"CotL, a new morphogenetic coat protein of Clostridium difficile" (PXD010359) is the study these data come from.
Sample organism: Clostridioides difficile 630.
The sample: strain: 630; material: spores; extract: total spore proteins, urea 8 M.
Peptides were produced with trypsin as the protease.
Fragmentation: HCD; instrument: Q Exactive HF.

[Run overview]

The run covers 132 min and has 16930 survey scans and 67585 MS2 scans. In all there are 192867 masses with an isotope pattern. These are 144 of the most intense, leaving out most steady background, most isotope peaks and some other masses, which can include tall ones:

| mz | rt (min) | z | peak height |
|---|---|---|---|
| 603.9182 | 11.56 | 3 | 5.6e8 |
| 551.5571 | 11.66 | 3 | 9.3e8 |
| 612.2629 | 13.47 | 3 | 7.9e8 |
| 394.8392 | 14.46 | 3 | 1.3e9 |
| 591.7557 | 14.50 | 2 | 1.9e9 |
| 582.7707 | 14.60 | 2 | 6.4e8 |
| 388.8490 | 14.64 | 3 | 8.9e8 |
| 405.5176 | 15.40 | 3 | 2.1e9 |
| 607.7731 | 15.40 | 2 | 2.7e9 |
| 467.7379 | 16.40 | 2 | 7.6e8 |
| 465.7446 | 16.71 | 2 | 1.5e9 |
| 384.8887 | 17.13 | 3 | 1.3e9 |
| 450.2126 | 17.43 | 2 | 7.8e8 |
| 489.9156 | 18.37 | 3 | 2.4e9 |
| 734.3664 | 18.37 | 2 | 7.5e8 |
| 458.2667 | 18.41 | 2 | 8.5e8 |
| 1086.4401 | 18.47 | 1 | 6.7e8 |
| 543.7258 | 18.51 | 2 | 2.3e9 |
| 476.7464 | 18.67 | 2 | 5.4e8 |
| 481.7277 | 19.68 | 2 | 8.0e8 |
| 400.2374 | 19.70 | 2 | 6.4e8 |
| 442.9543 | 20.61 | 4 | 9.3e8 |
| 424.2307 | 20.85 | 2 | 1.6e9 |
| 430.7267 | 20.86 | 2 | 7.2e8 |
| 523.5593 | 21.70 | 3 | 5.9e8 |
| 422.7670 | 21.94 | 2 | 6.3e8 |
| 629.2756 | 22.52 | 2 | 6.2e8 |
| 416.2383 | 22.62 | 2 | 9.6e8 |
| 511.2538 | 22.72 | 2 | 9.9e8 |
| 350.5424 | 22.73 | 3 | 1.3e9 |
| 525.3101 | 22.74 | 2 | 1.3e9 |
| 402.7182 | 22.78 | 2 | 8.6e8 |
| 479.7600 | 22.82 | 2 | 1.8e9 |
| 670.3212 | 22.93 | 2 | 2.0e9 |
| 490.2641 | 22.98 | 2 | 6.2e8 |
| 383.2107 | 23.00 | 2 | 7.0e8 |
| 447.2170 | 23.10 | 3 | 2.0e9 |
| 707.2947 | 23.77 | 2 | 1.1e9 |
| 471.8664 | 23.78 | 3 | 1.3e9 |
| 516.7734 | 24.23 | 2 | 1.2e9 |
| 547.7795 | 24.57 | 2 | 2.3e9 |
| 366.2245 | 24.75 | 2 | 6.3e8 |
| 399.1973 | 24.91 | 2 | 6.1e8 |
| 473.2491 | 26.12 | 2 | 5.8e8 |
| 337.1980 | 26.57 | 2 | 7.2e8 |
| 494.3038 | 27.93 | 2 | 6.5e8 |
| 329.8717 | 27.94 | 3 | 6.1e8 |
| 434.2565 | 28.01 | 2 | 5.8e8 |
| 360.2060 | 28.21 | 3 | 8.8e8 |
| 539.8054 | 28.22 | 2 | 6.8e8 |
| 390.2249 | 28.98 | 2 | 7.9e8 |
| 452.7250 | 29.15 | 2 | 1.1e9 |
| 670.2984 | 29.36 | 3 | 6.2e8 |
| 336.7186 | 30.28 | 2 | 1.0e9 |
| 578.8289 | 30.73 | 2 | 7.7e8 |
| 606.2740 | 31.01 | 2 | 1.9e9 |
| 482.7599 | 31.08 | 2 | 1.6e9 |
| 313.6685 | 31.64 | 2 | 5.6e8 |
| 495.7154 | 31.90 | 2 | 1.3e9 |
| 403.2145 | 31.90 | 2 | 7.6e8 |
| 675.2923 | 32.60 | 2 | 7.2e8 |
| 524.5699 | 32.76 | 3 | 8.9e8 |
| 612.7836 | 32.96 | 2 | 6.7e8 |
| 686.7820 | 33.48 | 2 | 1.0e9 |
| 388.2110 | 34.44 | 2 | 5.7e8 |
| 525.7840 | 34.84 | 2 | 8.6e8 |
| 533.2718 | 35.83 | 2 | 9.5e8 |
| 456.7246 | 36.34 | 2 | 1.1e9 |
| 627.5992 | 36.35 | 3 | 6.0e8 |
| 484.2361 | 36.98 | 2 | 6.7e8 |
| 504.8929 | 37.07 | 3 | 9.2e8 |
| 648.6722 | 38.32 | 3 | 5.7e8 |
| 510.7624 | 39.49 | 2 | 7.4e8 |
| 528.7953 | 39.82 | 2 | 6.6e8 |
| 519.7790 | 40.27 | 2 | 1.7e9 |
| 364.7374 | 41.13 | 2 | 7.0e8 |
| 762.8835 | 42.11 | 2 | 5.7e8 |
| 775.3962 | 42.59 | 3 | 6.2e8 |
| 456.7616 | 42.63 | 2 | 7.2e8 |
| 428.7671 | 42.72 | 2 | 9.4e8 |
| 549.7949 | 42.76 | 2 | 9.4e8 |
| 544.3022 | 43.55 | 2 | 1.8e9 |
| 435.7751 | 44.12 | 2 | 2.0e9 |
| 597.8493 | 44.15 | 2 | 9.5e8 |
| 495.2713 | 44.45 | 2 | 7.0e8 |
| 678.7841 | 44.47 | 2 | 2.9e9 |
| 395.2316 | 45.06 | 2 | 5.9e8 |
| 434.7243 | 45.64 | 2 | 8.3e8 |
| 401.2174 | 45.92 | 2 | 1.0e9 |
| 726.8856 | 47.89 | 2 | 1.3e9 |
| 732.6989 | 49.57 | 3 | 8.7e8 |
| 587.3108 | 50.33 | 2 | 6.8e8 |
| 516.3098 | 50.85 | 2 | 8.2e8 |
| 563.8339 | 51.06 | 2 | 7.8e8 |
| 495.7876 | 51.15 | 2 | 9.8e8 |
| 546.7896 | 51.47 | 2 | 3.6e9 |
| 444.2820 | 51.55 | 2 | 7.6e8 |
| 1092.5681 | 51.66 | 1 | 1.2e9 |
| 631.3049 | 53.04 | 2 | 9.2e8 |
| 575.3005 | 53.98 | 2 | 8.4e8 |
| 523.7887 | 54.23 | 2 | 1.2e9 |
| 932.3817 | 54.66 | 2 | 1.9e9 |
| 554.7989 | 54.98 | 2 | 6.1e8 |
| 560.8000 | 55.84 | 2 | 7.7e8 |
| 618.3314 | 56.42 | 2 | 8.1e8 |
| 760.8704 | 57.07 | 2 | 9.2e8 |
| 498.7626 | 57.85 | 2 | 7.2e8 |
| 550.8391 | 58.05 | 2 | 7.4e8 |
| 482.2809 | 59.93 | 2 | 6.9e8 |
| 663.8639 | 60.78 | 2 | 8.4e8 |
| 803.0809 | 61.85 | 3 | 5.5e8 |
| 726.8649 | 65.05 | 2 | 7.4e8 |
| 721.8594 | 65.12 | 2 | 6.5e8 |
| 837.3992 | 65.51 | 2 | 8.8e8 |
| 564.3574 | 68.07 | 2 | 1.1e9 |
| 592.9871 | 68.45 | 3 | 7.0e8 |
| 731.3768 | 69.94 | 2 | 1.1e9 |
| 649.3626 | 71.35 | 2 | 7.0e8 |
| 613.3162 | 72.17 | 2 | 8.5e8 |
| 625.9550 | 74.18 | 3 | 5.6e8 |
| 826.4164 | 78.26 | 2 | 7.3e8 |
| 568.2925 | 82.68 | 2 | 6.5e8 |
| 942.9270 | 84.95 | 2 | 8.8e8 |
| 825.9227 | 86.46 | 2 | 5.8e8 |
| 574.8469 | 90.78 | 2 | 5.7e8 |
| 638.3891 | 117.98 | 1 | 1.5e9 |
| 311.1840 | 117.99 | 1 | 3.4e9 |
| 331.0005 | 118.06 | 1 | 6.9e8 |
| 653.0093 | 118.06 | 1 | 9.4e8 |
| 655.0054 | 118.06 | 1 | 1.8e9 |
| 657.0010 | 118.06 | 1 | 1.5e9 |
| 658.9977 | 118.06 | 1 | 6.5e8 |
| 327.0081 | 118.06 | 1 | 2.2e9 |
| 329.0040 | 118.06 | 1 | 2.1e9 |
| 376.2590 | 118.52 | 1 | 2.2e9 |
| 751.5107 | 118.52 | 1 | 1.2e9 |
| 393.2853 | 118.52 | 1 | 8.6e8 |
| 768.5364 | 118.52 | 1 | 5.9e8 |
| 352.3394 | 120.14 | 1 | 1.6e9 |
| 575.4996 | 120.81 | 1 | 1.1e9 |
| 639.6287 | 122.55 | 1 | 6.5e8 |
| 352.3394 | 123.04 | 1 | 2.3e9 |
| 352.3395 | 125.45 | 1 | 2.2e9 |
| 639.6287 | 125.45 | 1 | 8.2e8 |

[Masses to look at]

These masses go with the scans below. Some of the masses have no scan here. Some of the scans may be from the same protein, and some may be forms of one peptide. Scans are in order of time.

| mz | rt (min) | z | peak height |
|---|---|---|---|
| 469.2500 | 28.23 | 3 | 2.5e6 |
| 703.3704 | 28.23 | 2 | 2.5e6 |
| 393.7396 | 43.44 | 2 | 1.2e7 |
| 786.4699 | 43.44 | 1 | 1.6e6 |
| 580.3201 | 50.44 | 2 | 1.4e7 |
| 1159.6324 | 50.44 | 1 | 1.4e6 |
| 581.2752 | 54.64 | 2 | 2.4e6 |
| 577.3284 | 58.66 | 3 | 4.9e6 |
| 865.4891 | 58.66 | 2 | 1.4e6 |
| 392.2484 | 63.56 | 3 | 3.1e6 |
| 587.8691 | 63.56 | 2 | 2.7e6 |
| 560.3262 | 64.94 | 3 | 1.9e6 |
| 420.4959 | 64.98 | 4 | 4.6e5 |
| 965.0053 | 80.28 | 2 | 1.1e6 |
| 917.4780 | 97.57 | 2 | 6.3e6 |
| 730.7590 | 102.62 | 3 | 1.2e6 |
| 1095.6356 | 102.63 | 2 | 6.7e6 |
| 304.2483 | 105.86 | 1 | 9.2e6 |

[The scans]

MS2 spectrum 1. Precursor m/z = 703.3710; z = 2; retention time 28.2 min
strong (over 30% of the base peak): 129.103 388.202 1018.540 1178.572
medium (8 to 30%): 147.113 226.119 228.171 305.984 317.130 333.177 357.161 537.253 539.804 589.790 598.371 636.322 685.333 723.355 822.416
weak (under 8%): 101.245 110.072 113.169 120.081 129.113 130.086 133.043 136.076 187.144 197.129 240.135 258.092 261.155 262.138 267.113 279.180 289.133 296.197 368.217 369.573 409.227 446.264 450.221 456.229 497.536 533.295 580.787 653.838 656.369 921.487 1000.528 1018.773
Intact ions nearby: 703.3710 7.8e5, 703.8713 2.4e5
Marked peaks: 147.113 y1, 262.138 y2, 450.221 y4, 537.253 y5, 636.322 y6, 723.355 y7, 822.416 y8, 921.487 y9, 1018.540 y10, 1178.572 y11, 589.790 y11^2, 653.838 y12^2, 228.171 b2, 388.202 b3, 129.103 y1-H2O, 130.086 y1-NH3, 1000.528 y10-H2O, 580.787 y11-H2O^2, 197.129 internal PV, 258.092 internal C[Carbamidomethyl]P, 289.133 internal KC[Carbamidomethyl], 296.197 internal PVV, 357.161 internal C[Carbamidomethyl]PV, 456.229 internal C[Carbamidomethyl]PVV, 133.043 imm(C(cam))
Ranking:
1. VKC[Carbamidomethyl]PVVSVSSTDK | high
Source protein: ATP/GTP-binding protein (CD630_21540, Q185U1)

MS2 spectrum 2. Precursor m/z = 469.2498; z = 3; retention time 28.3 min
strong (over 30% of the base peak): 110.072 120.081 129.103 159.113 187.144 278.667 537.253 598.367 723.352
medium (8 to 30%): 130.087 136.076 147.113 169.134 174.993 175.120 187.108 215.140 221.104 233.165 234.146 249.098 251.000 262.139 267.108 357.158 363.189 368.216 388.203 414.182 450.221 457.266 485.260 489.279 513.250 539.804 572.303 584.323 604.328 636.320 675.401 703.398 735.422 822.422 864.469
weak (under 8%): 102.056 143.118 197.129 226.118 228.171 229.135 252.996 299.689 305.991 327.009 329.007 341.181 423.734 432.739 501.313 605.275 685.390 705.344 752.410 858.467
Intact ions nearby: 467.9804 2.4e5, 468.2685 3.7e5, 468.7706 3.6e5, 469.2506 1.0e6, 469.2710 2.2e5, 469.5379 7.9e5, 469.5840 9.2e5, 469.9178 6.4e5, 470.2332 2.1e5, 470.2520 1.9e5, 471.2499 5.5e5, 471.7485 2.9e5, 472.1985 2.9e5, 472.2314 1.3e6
The same neutral mass as scan 1, at another charge and at about the same time. Recurring here: scan 1's b3, y1, y2, y4, y5, y6, y7 and y8.
Marked peaks: 147.113 y1, 262.139 y2, 363.189 y3, 450.221 y4, 537.253 y5, 636.320 y6, 723.352 y7, 822.422 y8, 228.171 b2, 388.203 b3, 485.260 b4, 584.323 b5, 129.103 y1-H2O, 130.087 y1-NH3, 705.344 y7-H2O, 752.410 b7-H2O, 357.158 internal C[Carbamidomethyl]PV
Ranking:
1. VKC[Carbamidomethyl]PVVSVSSTDK | high
Source protein: ATP/GTP-binding protein (CD630_21540, Q185U1)

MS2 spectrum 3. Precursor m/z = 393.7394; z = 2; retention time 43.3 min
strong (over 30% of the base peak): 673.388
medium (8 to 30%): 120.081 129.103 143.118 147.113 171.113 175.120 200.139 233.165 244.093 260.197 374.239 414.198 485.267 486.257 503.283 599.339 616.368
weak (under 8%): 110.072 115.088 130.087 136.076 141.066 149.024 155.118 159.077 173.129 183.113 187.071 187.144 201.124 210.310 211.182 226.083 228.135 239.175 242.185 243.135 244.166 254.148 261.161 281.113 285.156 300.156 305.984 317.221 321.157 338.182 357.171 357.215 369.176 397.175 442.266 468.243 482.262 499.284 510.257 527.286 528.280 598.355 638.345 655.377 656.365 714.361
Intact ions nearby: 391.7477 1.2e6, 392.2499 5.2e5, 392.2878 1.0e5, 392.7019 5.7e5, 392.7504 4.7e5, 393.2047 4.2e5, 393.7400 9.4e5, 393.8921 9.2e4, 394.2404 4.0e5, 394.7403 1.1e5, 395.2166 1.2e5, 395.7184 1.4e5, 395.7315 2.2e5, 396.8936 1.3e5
Marked peaks: 147.113 y1, 260.197 y2, 374.239 y3, 503.283 y4, 616.368 y5, 673.388 y6, 171.113 b2, 527.286 b5, 129.103 y1-H2O, 130.087 y1-NH3, 242.185 y2-H2O, 357.215 y3-NH3, 485.267 y4-H2O, 486.257 y4-NH3, 598.355 y5-H2O, 599.339 y5-NH3, 655.377 y6-H2O, 656.365 y6-NH3, 510.257 b5-NH3, 143.118 a2, 200.139 internal NL-CO, 226.083 internal EN-H2O, 228.135 internal NL, 243.135 internal IE, 244.093 internal EN, 300.156 internal GIE, 414.198 internal GIEN
Ranking:
1. IGIENLK | high
Source protein: ATP/GTP-binding protein (CD630_21540, Q185U1)

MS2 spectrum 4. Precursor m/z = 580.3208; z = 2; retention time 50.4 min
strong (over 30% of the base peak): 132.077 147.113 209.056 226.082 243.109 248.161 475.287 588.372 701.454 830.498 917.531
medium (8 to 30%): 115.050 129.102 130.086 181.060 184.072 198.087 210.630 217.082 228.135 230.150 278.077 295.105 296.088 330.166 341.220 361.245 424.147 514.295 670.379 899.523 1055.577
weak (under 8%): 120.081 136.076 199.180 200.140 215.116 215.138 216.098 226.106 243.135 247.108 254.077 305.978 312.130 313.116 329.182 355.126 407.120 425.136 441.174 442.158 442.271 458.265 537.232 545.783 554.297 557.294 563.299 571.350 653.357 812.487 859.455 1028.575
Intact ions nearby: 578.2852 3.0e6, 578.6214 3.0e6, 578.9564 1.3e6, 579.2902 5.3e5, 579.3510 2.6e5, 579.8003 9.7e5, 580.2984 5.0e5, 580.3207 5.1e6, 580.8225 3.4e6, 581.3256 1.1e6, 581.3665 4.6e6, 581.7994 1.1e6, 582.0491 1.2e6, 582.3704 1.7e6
Marked peaks: 147.113 y1, 248.161 y2, 361.245 y3, 475.287 y4, 588.372 y5, 701.454 y6, 830.498 y7, 917.531 y8, 243.109 b2, 129.102 y1-H2O, 130.086 y1-NH3, 230.150 y2-H2O, 458.265 y4-NH3, 571.350 y5-NH3, 812.487 y7-H2O, 899.523 y8-H2O, 514.295 y9-H2O^2, 226.082 b2-NH3, 312.130 b3-H2O, 313.116 b3-NH3, 441.174 b4-H2O, 442.158 b4-NH3, 215.116 a2, 198.087 internal QS-H2O, 200.140 internal LN-CO, 215.138 internal LT, 216.098 internal QS, 217.082 internal SE, 228.135 internal LN, 243.135 internal EI, 329.182 internal NLT, 330.166 internal SEI, 341.220 internal ILN
Ranking:
1. NQSEILNLTK | high
Source protein: ATP/GTP-binding protein (CD630_21540, Q185U1)

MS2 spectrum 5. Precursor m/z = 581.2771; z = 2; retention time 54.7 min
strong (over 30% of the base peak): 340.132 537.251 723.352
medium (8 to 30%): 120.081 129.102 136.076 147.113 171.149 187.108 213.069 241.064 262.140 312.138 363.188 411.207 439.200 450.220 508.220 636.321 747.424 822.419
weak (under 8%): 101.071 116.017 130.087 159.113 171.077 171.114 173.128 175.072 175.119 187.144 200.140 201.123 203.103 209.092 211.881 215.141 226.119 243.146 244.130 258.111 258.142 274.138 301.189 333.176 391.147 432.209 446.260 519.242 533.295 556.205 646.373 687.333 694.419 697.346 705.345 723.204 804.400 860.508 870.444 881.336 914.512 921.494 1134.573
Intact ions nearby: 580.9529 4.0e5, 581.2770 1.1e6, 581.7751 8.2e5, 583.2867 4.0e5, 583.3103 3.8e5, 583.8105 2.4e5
Relative to scan 1, this peptide measures about 244.19 Da lighter. Shared peaks include that scan's y1, y2, y4, y5, y6, y7, y8 and y9.
Marked peaks: 147.113 y1, 262.140 y2, 363.188 y3, 450.220 y4, 537.251 y5, 636.321 y6, 723.352 y7, 822.419 y8, 921.494 y9, 241.064 b2, 340.132 b3, 439.200 b4, 129.102 y1-H2O, 130.087 y1-NH3, 244.130 y2-H2O, 432.209 y4-H2O, 519.242 y5-H2O, 705.345 y7-H2O, 508.220 b5-H2O, 116.017 a1, 213.069 a2, 312.138 a3, 411.207 a4, 159.113 internal VS-CO, 175.072 internal SS, 187.108 internal VS, 274.138 internal SVS, 391.147 internal SSTD
Ranking:
1. C[Pyro-carbamidomethyl]PVVSVSSTDK | medium
Source protein: ATP/GTP-binding protein (CD630_21540, Q185U1), if the peptide is right

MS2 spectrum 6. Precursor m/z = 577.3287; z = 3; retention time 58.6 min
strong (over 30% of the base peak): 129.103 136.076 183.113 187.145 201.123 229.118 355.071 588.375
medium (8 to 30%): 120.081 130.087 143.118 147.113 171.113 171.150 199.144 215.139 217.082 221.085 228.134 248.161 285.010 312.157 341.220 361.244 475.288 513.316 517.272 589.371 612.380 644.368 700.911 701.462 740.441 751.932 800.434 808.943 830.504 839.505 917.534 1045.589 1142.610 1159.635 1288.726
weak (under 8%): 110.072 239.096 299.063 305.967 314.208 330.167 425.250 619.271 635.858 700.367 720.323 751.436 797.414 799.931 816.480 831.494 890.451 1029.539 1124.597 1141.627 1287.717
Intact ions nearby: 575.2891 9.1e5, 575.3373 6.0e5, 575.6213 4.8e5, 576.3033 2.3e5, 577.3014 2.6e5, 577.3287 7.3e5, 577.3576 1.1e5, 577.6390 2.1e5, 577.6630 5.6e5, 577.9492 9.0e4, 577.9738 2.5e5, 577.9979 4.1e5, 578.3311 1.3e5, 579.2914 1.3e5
Compared with scan 4, the neutral mass is about 570.34 Da heavier. The peaks in common include that scan's y1, y2, y3, y4, y5, y6, y7 and y8.
Marked peaks: 147.113 y1, 248.161 y2, 361.244 y3, 475.288 y4, 588.375 y5, 701.462 y6, 830.504 y7, 917.534 y8, 1045.589 y9, 1159.635 y10, 1287.717 y11, 644.368 y11^2, 700.911 y12^2, 751.436 y13^2, 808.943 y14^2, 229.118 b2, 330.167 b3, 1142.610 b10, 129.103 y1-H2O, 130.087 y1-NH3, 1141.627 y10-H2O, 635.858 y11-NH3^2, 800.434 y14-NH3^2, 312.157 b3-H2O, 1124.597 b10-H2O, 201.123 a2, 187.145 internal TI-CO, 215.139 internal TI, 217.082 internal DT, 228.134 internal LN, 341.220 internal ILN, 751.932 y13^2 13C
Ranking:
1. IDTIKNQSEILNLTK | high
Source protein: ATP/GTP-binding protein (CD630_21540, Q185U1)

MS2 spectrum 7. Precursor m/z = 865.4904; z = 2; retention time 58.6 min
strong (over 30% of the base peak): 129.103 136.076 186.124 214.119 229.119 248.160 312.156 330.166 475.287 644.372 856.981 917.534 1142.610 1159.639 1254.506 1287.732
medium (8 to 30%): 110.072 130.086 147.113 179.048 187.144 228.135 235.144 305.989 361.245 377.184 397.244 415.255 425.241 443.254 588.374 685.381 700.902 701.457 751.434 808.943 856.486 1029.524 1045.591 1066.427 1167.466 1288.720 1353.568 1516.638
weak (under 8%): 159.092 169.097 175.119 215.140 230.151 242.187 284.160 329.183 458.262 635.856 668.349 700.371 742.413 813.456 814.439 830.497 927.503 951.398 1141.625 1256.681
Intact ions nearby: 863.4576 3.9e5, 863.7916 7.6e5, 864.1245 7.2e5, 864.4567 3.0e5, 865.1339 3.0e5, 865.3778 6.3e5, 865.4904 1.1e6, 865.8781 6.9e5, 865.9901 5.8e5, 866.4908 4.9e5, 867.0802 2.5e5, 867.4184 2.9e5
Same neutral mass as scan 6, at another charge and at about the same time. The peaks in common include that scan's y8, y9, y10, y11, y11^2, y12^2, y13^2 and y14^2.
Marked peaks: 147.113 y1, 248.160 y2, 361.245 y3, 475.287 y4, 588.374 y5, 701.457 y6, 830.497 y7, 917.534 y8, 1045.591 y9, 1159.639 y10, 1287.732 y11, 644.372 y11^2, 700.902 y12^2, 751.434 y13^2, 808.943 y14^2, 229.119 b2, 330.166 b3, 443.254 b4, 685.381 b6, 813.456 b7, 1029.524 b9, 1142.610 b10, 129.103 y1-H2O, 130.086 y1-NH3, 230.151 y2-H2O, 458.262 y4-NH3, 1141.625 y10-H2O, 635.856 y11-NH3^2, 312.156 b3-H2O, 425.241 b4-H2O, 415.255 a4, 856.486 parent-H2O^2, 856.981 parent-NH3^2, 187.144 internal TI-CO, 215.140 internal TI, 228.135 internal LN, 242.187 internal IK, 329.183 internal NLT
Ranking:
1. IDTIKNQSEILNLTK | high
Source protein: ATP/GTP-binding protein (CD630_21540, Q185U1)

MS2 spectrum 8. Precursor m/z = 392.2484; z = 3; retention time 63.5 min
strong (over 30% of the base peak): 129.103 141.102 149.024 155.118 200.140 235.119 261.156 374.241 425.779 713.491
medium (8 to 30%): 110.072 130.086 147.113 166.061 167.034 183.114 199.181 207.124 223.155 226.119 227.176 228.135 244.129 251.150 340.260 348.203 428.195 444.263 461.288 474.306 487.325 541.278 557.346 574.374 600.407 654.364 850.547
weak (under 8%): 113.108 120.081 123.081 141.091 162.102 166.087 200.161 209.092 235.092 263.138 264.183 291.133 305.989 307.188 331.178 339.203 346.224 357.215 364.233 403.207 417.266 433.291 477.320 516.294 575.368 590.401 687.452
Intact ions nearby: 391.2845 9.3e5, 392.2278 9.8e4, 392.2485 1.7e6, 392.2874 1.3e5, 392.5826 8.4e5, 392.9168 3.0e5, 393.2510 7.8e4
Marked peaks: 147.113 y1, 261.156 y2, 374.241 y3, 487.325 y4, 600.407 y5, 713.491 y6, 850.547 y7, 425.779 y7^2, 474.306 y8^2, 228.135 b2, 129.103 y1-H2O, 130.086 y1-NH3, 244.129 y2-NH3, 357.215 y3-NH3, 417.266 y7-NH3^2, 200.140 a2, 199.181 internal IL-CO, 207.124 internal PH-CO, 223.155 internal HI-CO, 227.176 internal IL, 235.119 internal PH, 251.150 internal HI, 340.260 internal ILI, 348.203 internal IPH, 364.233 internal HIL, 461.288 internal IPHI, 477.320 internal HILI, 574.374 internal PHILI, 687.452 internal PHILIL, 110.072 imm(H)
Ranking:
1. NIPHILILNK | high
Source protein: ATP/GTP-binding protein (CD630_21540, Q185U1)

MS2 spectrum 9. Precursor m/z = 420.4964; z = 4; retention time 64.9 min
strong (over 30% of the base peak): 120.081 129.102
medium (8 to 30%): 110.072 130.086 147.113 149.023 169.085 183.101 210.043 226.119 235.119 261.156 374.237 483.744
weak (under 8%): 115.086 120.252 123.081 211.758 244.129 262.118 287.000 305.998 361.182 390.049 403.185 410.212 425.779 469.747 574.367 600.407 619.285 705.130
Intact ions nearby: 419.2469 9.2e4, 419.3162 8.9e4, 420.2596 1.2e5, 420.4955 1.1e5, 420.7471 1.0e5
Compared with scan 8, this peptide measures about 504.23 Da heavier. The peaks in common include scan 8's y1, y2, y3, y5 and y7^2.
Marked peaks: 147.113 y1, 261.156 y2, 374.237 y3, 600.407 y5, 425.779 y7^2, 262.118 b2, 619.285 b5, 483.744 b8^2, 129.102 y1-H2O, 130.086 y1-NH3, 244.129 y2-NH3, 235.119 internal PH, 574.367 internal PHILI, 110.072 imm(H), 120.081 imm(F)
Ranking:
1. FNDKNIPHILILNK | high
Source protein: ATP/GTP-binding protein (CD630_21540, Q185U1)

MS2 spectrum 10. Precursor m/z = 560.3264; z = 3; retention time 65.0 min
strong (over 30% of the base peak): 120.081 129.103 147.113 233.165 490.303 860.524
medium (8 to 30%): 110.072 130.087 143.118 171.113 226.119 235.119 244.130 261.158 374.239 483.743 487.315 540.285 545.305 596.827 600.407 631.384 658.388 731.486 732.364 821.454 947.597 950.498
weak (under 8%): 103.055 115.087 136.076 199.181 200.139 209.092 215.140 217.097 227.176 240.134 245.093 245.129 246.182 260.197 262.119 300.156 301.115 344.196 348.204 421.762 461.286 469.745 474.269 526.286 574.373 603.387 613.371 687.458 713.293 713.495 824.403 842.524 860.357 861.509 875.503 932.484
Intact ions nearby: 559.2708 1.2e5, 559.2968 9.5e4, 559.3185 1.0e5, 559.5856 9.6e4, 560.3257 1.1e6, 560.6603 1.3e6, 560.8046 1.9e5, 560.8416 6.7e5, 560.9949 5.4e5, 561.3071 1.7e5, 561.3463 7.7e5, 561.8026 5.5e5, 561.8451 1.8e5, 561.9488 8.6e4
The same neutral mass as scan 9, at another charge and at about the same time. Shared peaks include scan 9's b2, b8^2, y1, y2, y3 and y5.
Marked peaks: 147.113 y1, 261.158 y2, 374.239 y3, 487.315 y4, 600.407 y5, 713.495 y6, 947.597 y8, 262.119 b2, 732.364 b6, 483.743 b8^2, 540.285 b9^2, 596.827 b10^2, 129.103 y1-H2O, 130.087 y1-NH3, 244.130 y2-NH3, 245.093 b2-NH3, 199.181 internal IL-CO, 227.176 internal IL, 235.119 internal PH, 348.204 internal IPH, 461.286 internal IPHI, 574.373 internal PHILI, 687.458 internal PHILIL, 110.072 imm(H), 120.081 imm(F)
Ranking:
1. FNDKNIPHILILNK | high
Source protein: ATP/GTP-binding protein (CD630_21540, Q185U1)
Likely co-fragmented peptide: FIEKIPFVK (2+), giving 246.182 y2, 490.303 y4, 603.387 y5, 631.384 b5, 731.486 y6, 860.524 y7, 875.503 b7

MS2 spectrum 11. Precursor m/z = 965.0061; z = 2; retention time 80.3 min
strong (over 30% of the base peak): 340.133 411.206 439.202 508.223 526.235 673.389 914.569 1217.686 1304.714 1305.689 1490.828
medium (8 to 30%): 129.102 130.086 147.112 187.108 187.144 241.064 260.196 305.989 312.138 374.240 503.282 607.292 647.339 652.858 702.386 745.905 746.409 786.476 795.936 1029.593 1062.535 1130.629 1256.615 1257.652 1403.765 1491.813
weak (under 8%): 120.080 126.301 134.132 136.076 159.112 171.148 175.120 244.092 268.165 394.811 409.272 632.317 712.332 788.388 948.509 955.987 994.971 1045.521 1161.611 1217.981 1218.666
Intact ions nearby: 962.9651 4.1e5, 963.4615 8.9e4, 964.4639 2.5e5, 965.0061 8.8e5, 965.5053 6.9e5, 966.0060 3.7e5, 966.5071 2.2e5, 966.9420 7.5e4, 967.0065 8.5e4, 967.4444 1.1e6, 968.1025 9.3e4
Compared with scan 3, the neutral mass is about 1142.53 Da heavier. The peaks in common include that scan's y1, y2, y3, y4 and y6.
Marked peaks: 147.112 y1, 260.196 y2, 374.240 y3, 503.282 y4, 673.389 y6, 786.476 y7, 914.569 y8, 1029.593 y9, 1130.629 y10, 1217.686 y11, 1304.714 y12, 652.858 y12^2, 1403.765 y13, 702.386 y13^2, 1490.828 y14, 745.905 y14^2, 241.064 b2, 340.133 b3, 439.202 b4, 526.235 b5, 712.332 b7, 1256.615 b12, 129.102 y1-H2O, 130.086 y1-NH3, 508.223 b5-H2O, 607.292 b6-H2O, 312.138 a3, 411.206 a4, 955.987 parent-H2O^2, 159.112 internal VS-CO, 187.108 internal VS, 244.092 internal EN, 746.409 y14^2 13C
Ranking:
1. C[Pyro-carbamidomethyl]PVVSVSSTDKIGIENLK | medium
Source protein: ATP/GTP-binding protein (CD630_21540, Q185U1), if the peptide is right

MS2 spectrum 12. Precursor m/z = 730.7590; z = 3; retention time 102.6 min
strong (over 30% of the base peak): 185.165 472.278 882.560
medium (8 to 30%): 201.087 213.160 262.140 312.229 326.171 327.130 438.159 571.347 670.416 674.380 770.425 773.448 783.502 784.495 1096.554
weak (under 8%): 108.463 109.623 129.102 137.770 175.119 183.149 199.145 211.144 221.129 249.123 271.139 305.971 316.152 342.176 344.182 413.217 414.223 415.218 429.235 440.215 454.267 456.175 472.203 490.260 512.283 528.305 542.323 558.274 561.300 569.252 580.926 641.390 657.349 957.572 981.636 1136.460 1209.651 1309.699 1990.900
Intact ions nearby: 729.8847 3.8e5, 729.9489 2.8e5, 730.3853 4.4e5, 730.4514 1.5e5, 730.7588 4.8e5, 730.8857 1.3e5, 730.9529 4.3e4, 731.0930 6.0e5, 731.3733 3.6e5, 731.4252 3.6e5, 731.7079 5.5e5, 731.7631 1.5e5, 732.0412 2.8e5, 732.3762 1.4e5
Marked peaks: 262.140 y2, 472.278 y4, 571.347 y5, 670.416 y6, 783.502 y7, 882.560 y8, 981.636 y9, 213.160 b2, 415.218 b4, 528.305 b5, 641.390 b6, 770.425 b7, 1096.554 b10, 1209.651 b11, 129.102 y1-H2O, 454.267 y4-H2O, 185.165 a2, 183.149 internal PI-CO, 199.145 internal VV, 211.144 internal PI, 312.229 internal LVV, 316.152 internal SDL, 326.171 internal PID, 327.130 internal PND, 429.235 internal SDLI, 440.215 internal PNDL, 456.175 internal EPND
Ranking:
1. LVSDLIEPNDLVVLVVPIDK | high
Source protein: ATP/GTP-binding protein (CD630_21540, Q185U1)

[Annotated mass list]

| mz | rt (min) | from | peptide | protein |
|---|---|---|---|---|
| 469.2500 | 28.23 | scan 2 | VKC[Carbamidomethyl]PVVSVSSTDK | ATP/GTP-binding protein (Q185U1) |
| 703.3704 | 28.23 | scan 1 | VKC[Carbamidomethyl]PVVSVSSTDK | ATP/GTP-binding protein (Q185U1) |
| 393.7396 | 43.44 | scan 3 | IGIENLK | ATP/GTP-binding protein (Q185U1) |
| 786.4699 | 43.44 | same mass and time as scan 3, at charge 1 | IGIENLK | ATP/GTP-binding protein (Q185U1) |
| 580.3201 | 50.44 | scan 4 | NQSEILNLTK | ATP/GTP-binding protein (Q185U1) |
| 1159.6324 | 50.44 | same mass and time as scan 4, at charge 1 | NQSEILNLTK | ATP/GTP-binding protein (Q185U1) |
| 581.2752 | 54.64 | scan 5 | C[Pyro-carbamidomethyl]PVVSVSSTDK (uncertain) | ATP/GTP-binding protein (Q185U1), if the peptide is right |
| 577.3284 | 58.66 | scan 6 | IDTIKNQSEILNLTK | ATP/GTP-binding protein (Q185U1) |
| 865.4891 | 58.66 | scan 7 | IDTIKNQSEILNLTK | ATP/GTP-binding protein (Q185U1) |
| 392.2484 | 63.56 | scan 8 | NIPHILILNK | ATP/GTP-binding protein (Q185U1) |
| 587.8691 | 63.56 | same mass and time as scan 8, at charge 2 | NIPHILILNK | ATP/GTP-binding protein (Q185U1) |
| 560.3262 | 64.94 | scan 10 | FNDKNIPHILILNK | ATP/GTP-binding protein (Q185U1) |
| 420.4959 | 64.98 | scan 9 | FNDKNIPHILILNK | ATP/GTP-binding protein (Q185U1) |
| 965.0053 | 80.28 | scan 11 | C[Pyro-carbamidomethyl]PVVSVSSTDKIGIENLK (uncertain) | ATP/GTP-binding protein (Q185U1), if the peptide is right |
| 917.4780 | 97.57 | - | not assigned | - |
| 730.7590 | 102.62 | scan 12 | LVSDLIEPNDLVVLVVPIDK | ATP/GTP-binding protein (Q185U1) |
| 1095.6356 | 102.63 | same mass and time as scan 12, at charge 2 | LVSDLIEPNDLVVLVVPIDK | ATP/GTP-binding protein (Q185U1) |
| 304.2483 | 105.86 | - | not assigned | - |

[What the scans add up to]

- Scans 1, 2, 3, 4, 6, 7, 8, 9, 10 and 12: 7 peptides of ATP/GTP-binding protein (CD630_21540, Q185U1). These scans cover residues 115-143, 146-165 and 181-200 of its 402 residues. Scans 5 and 11 may belong here too.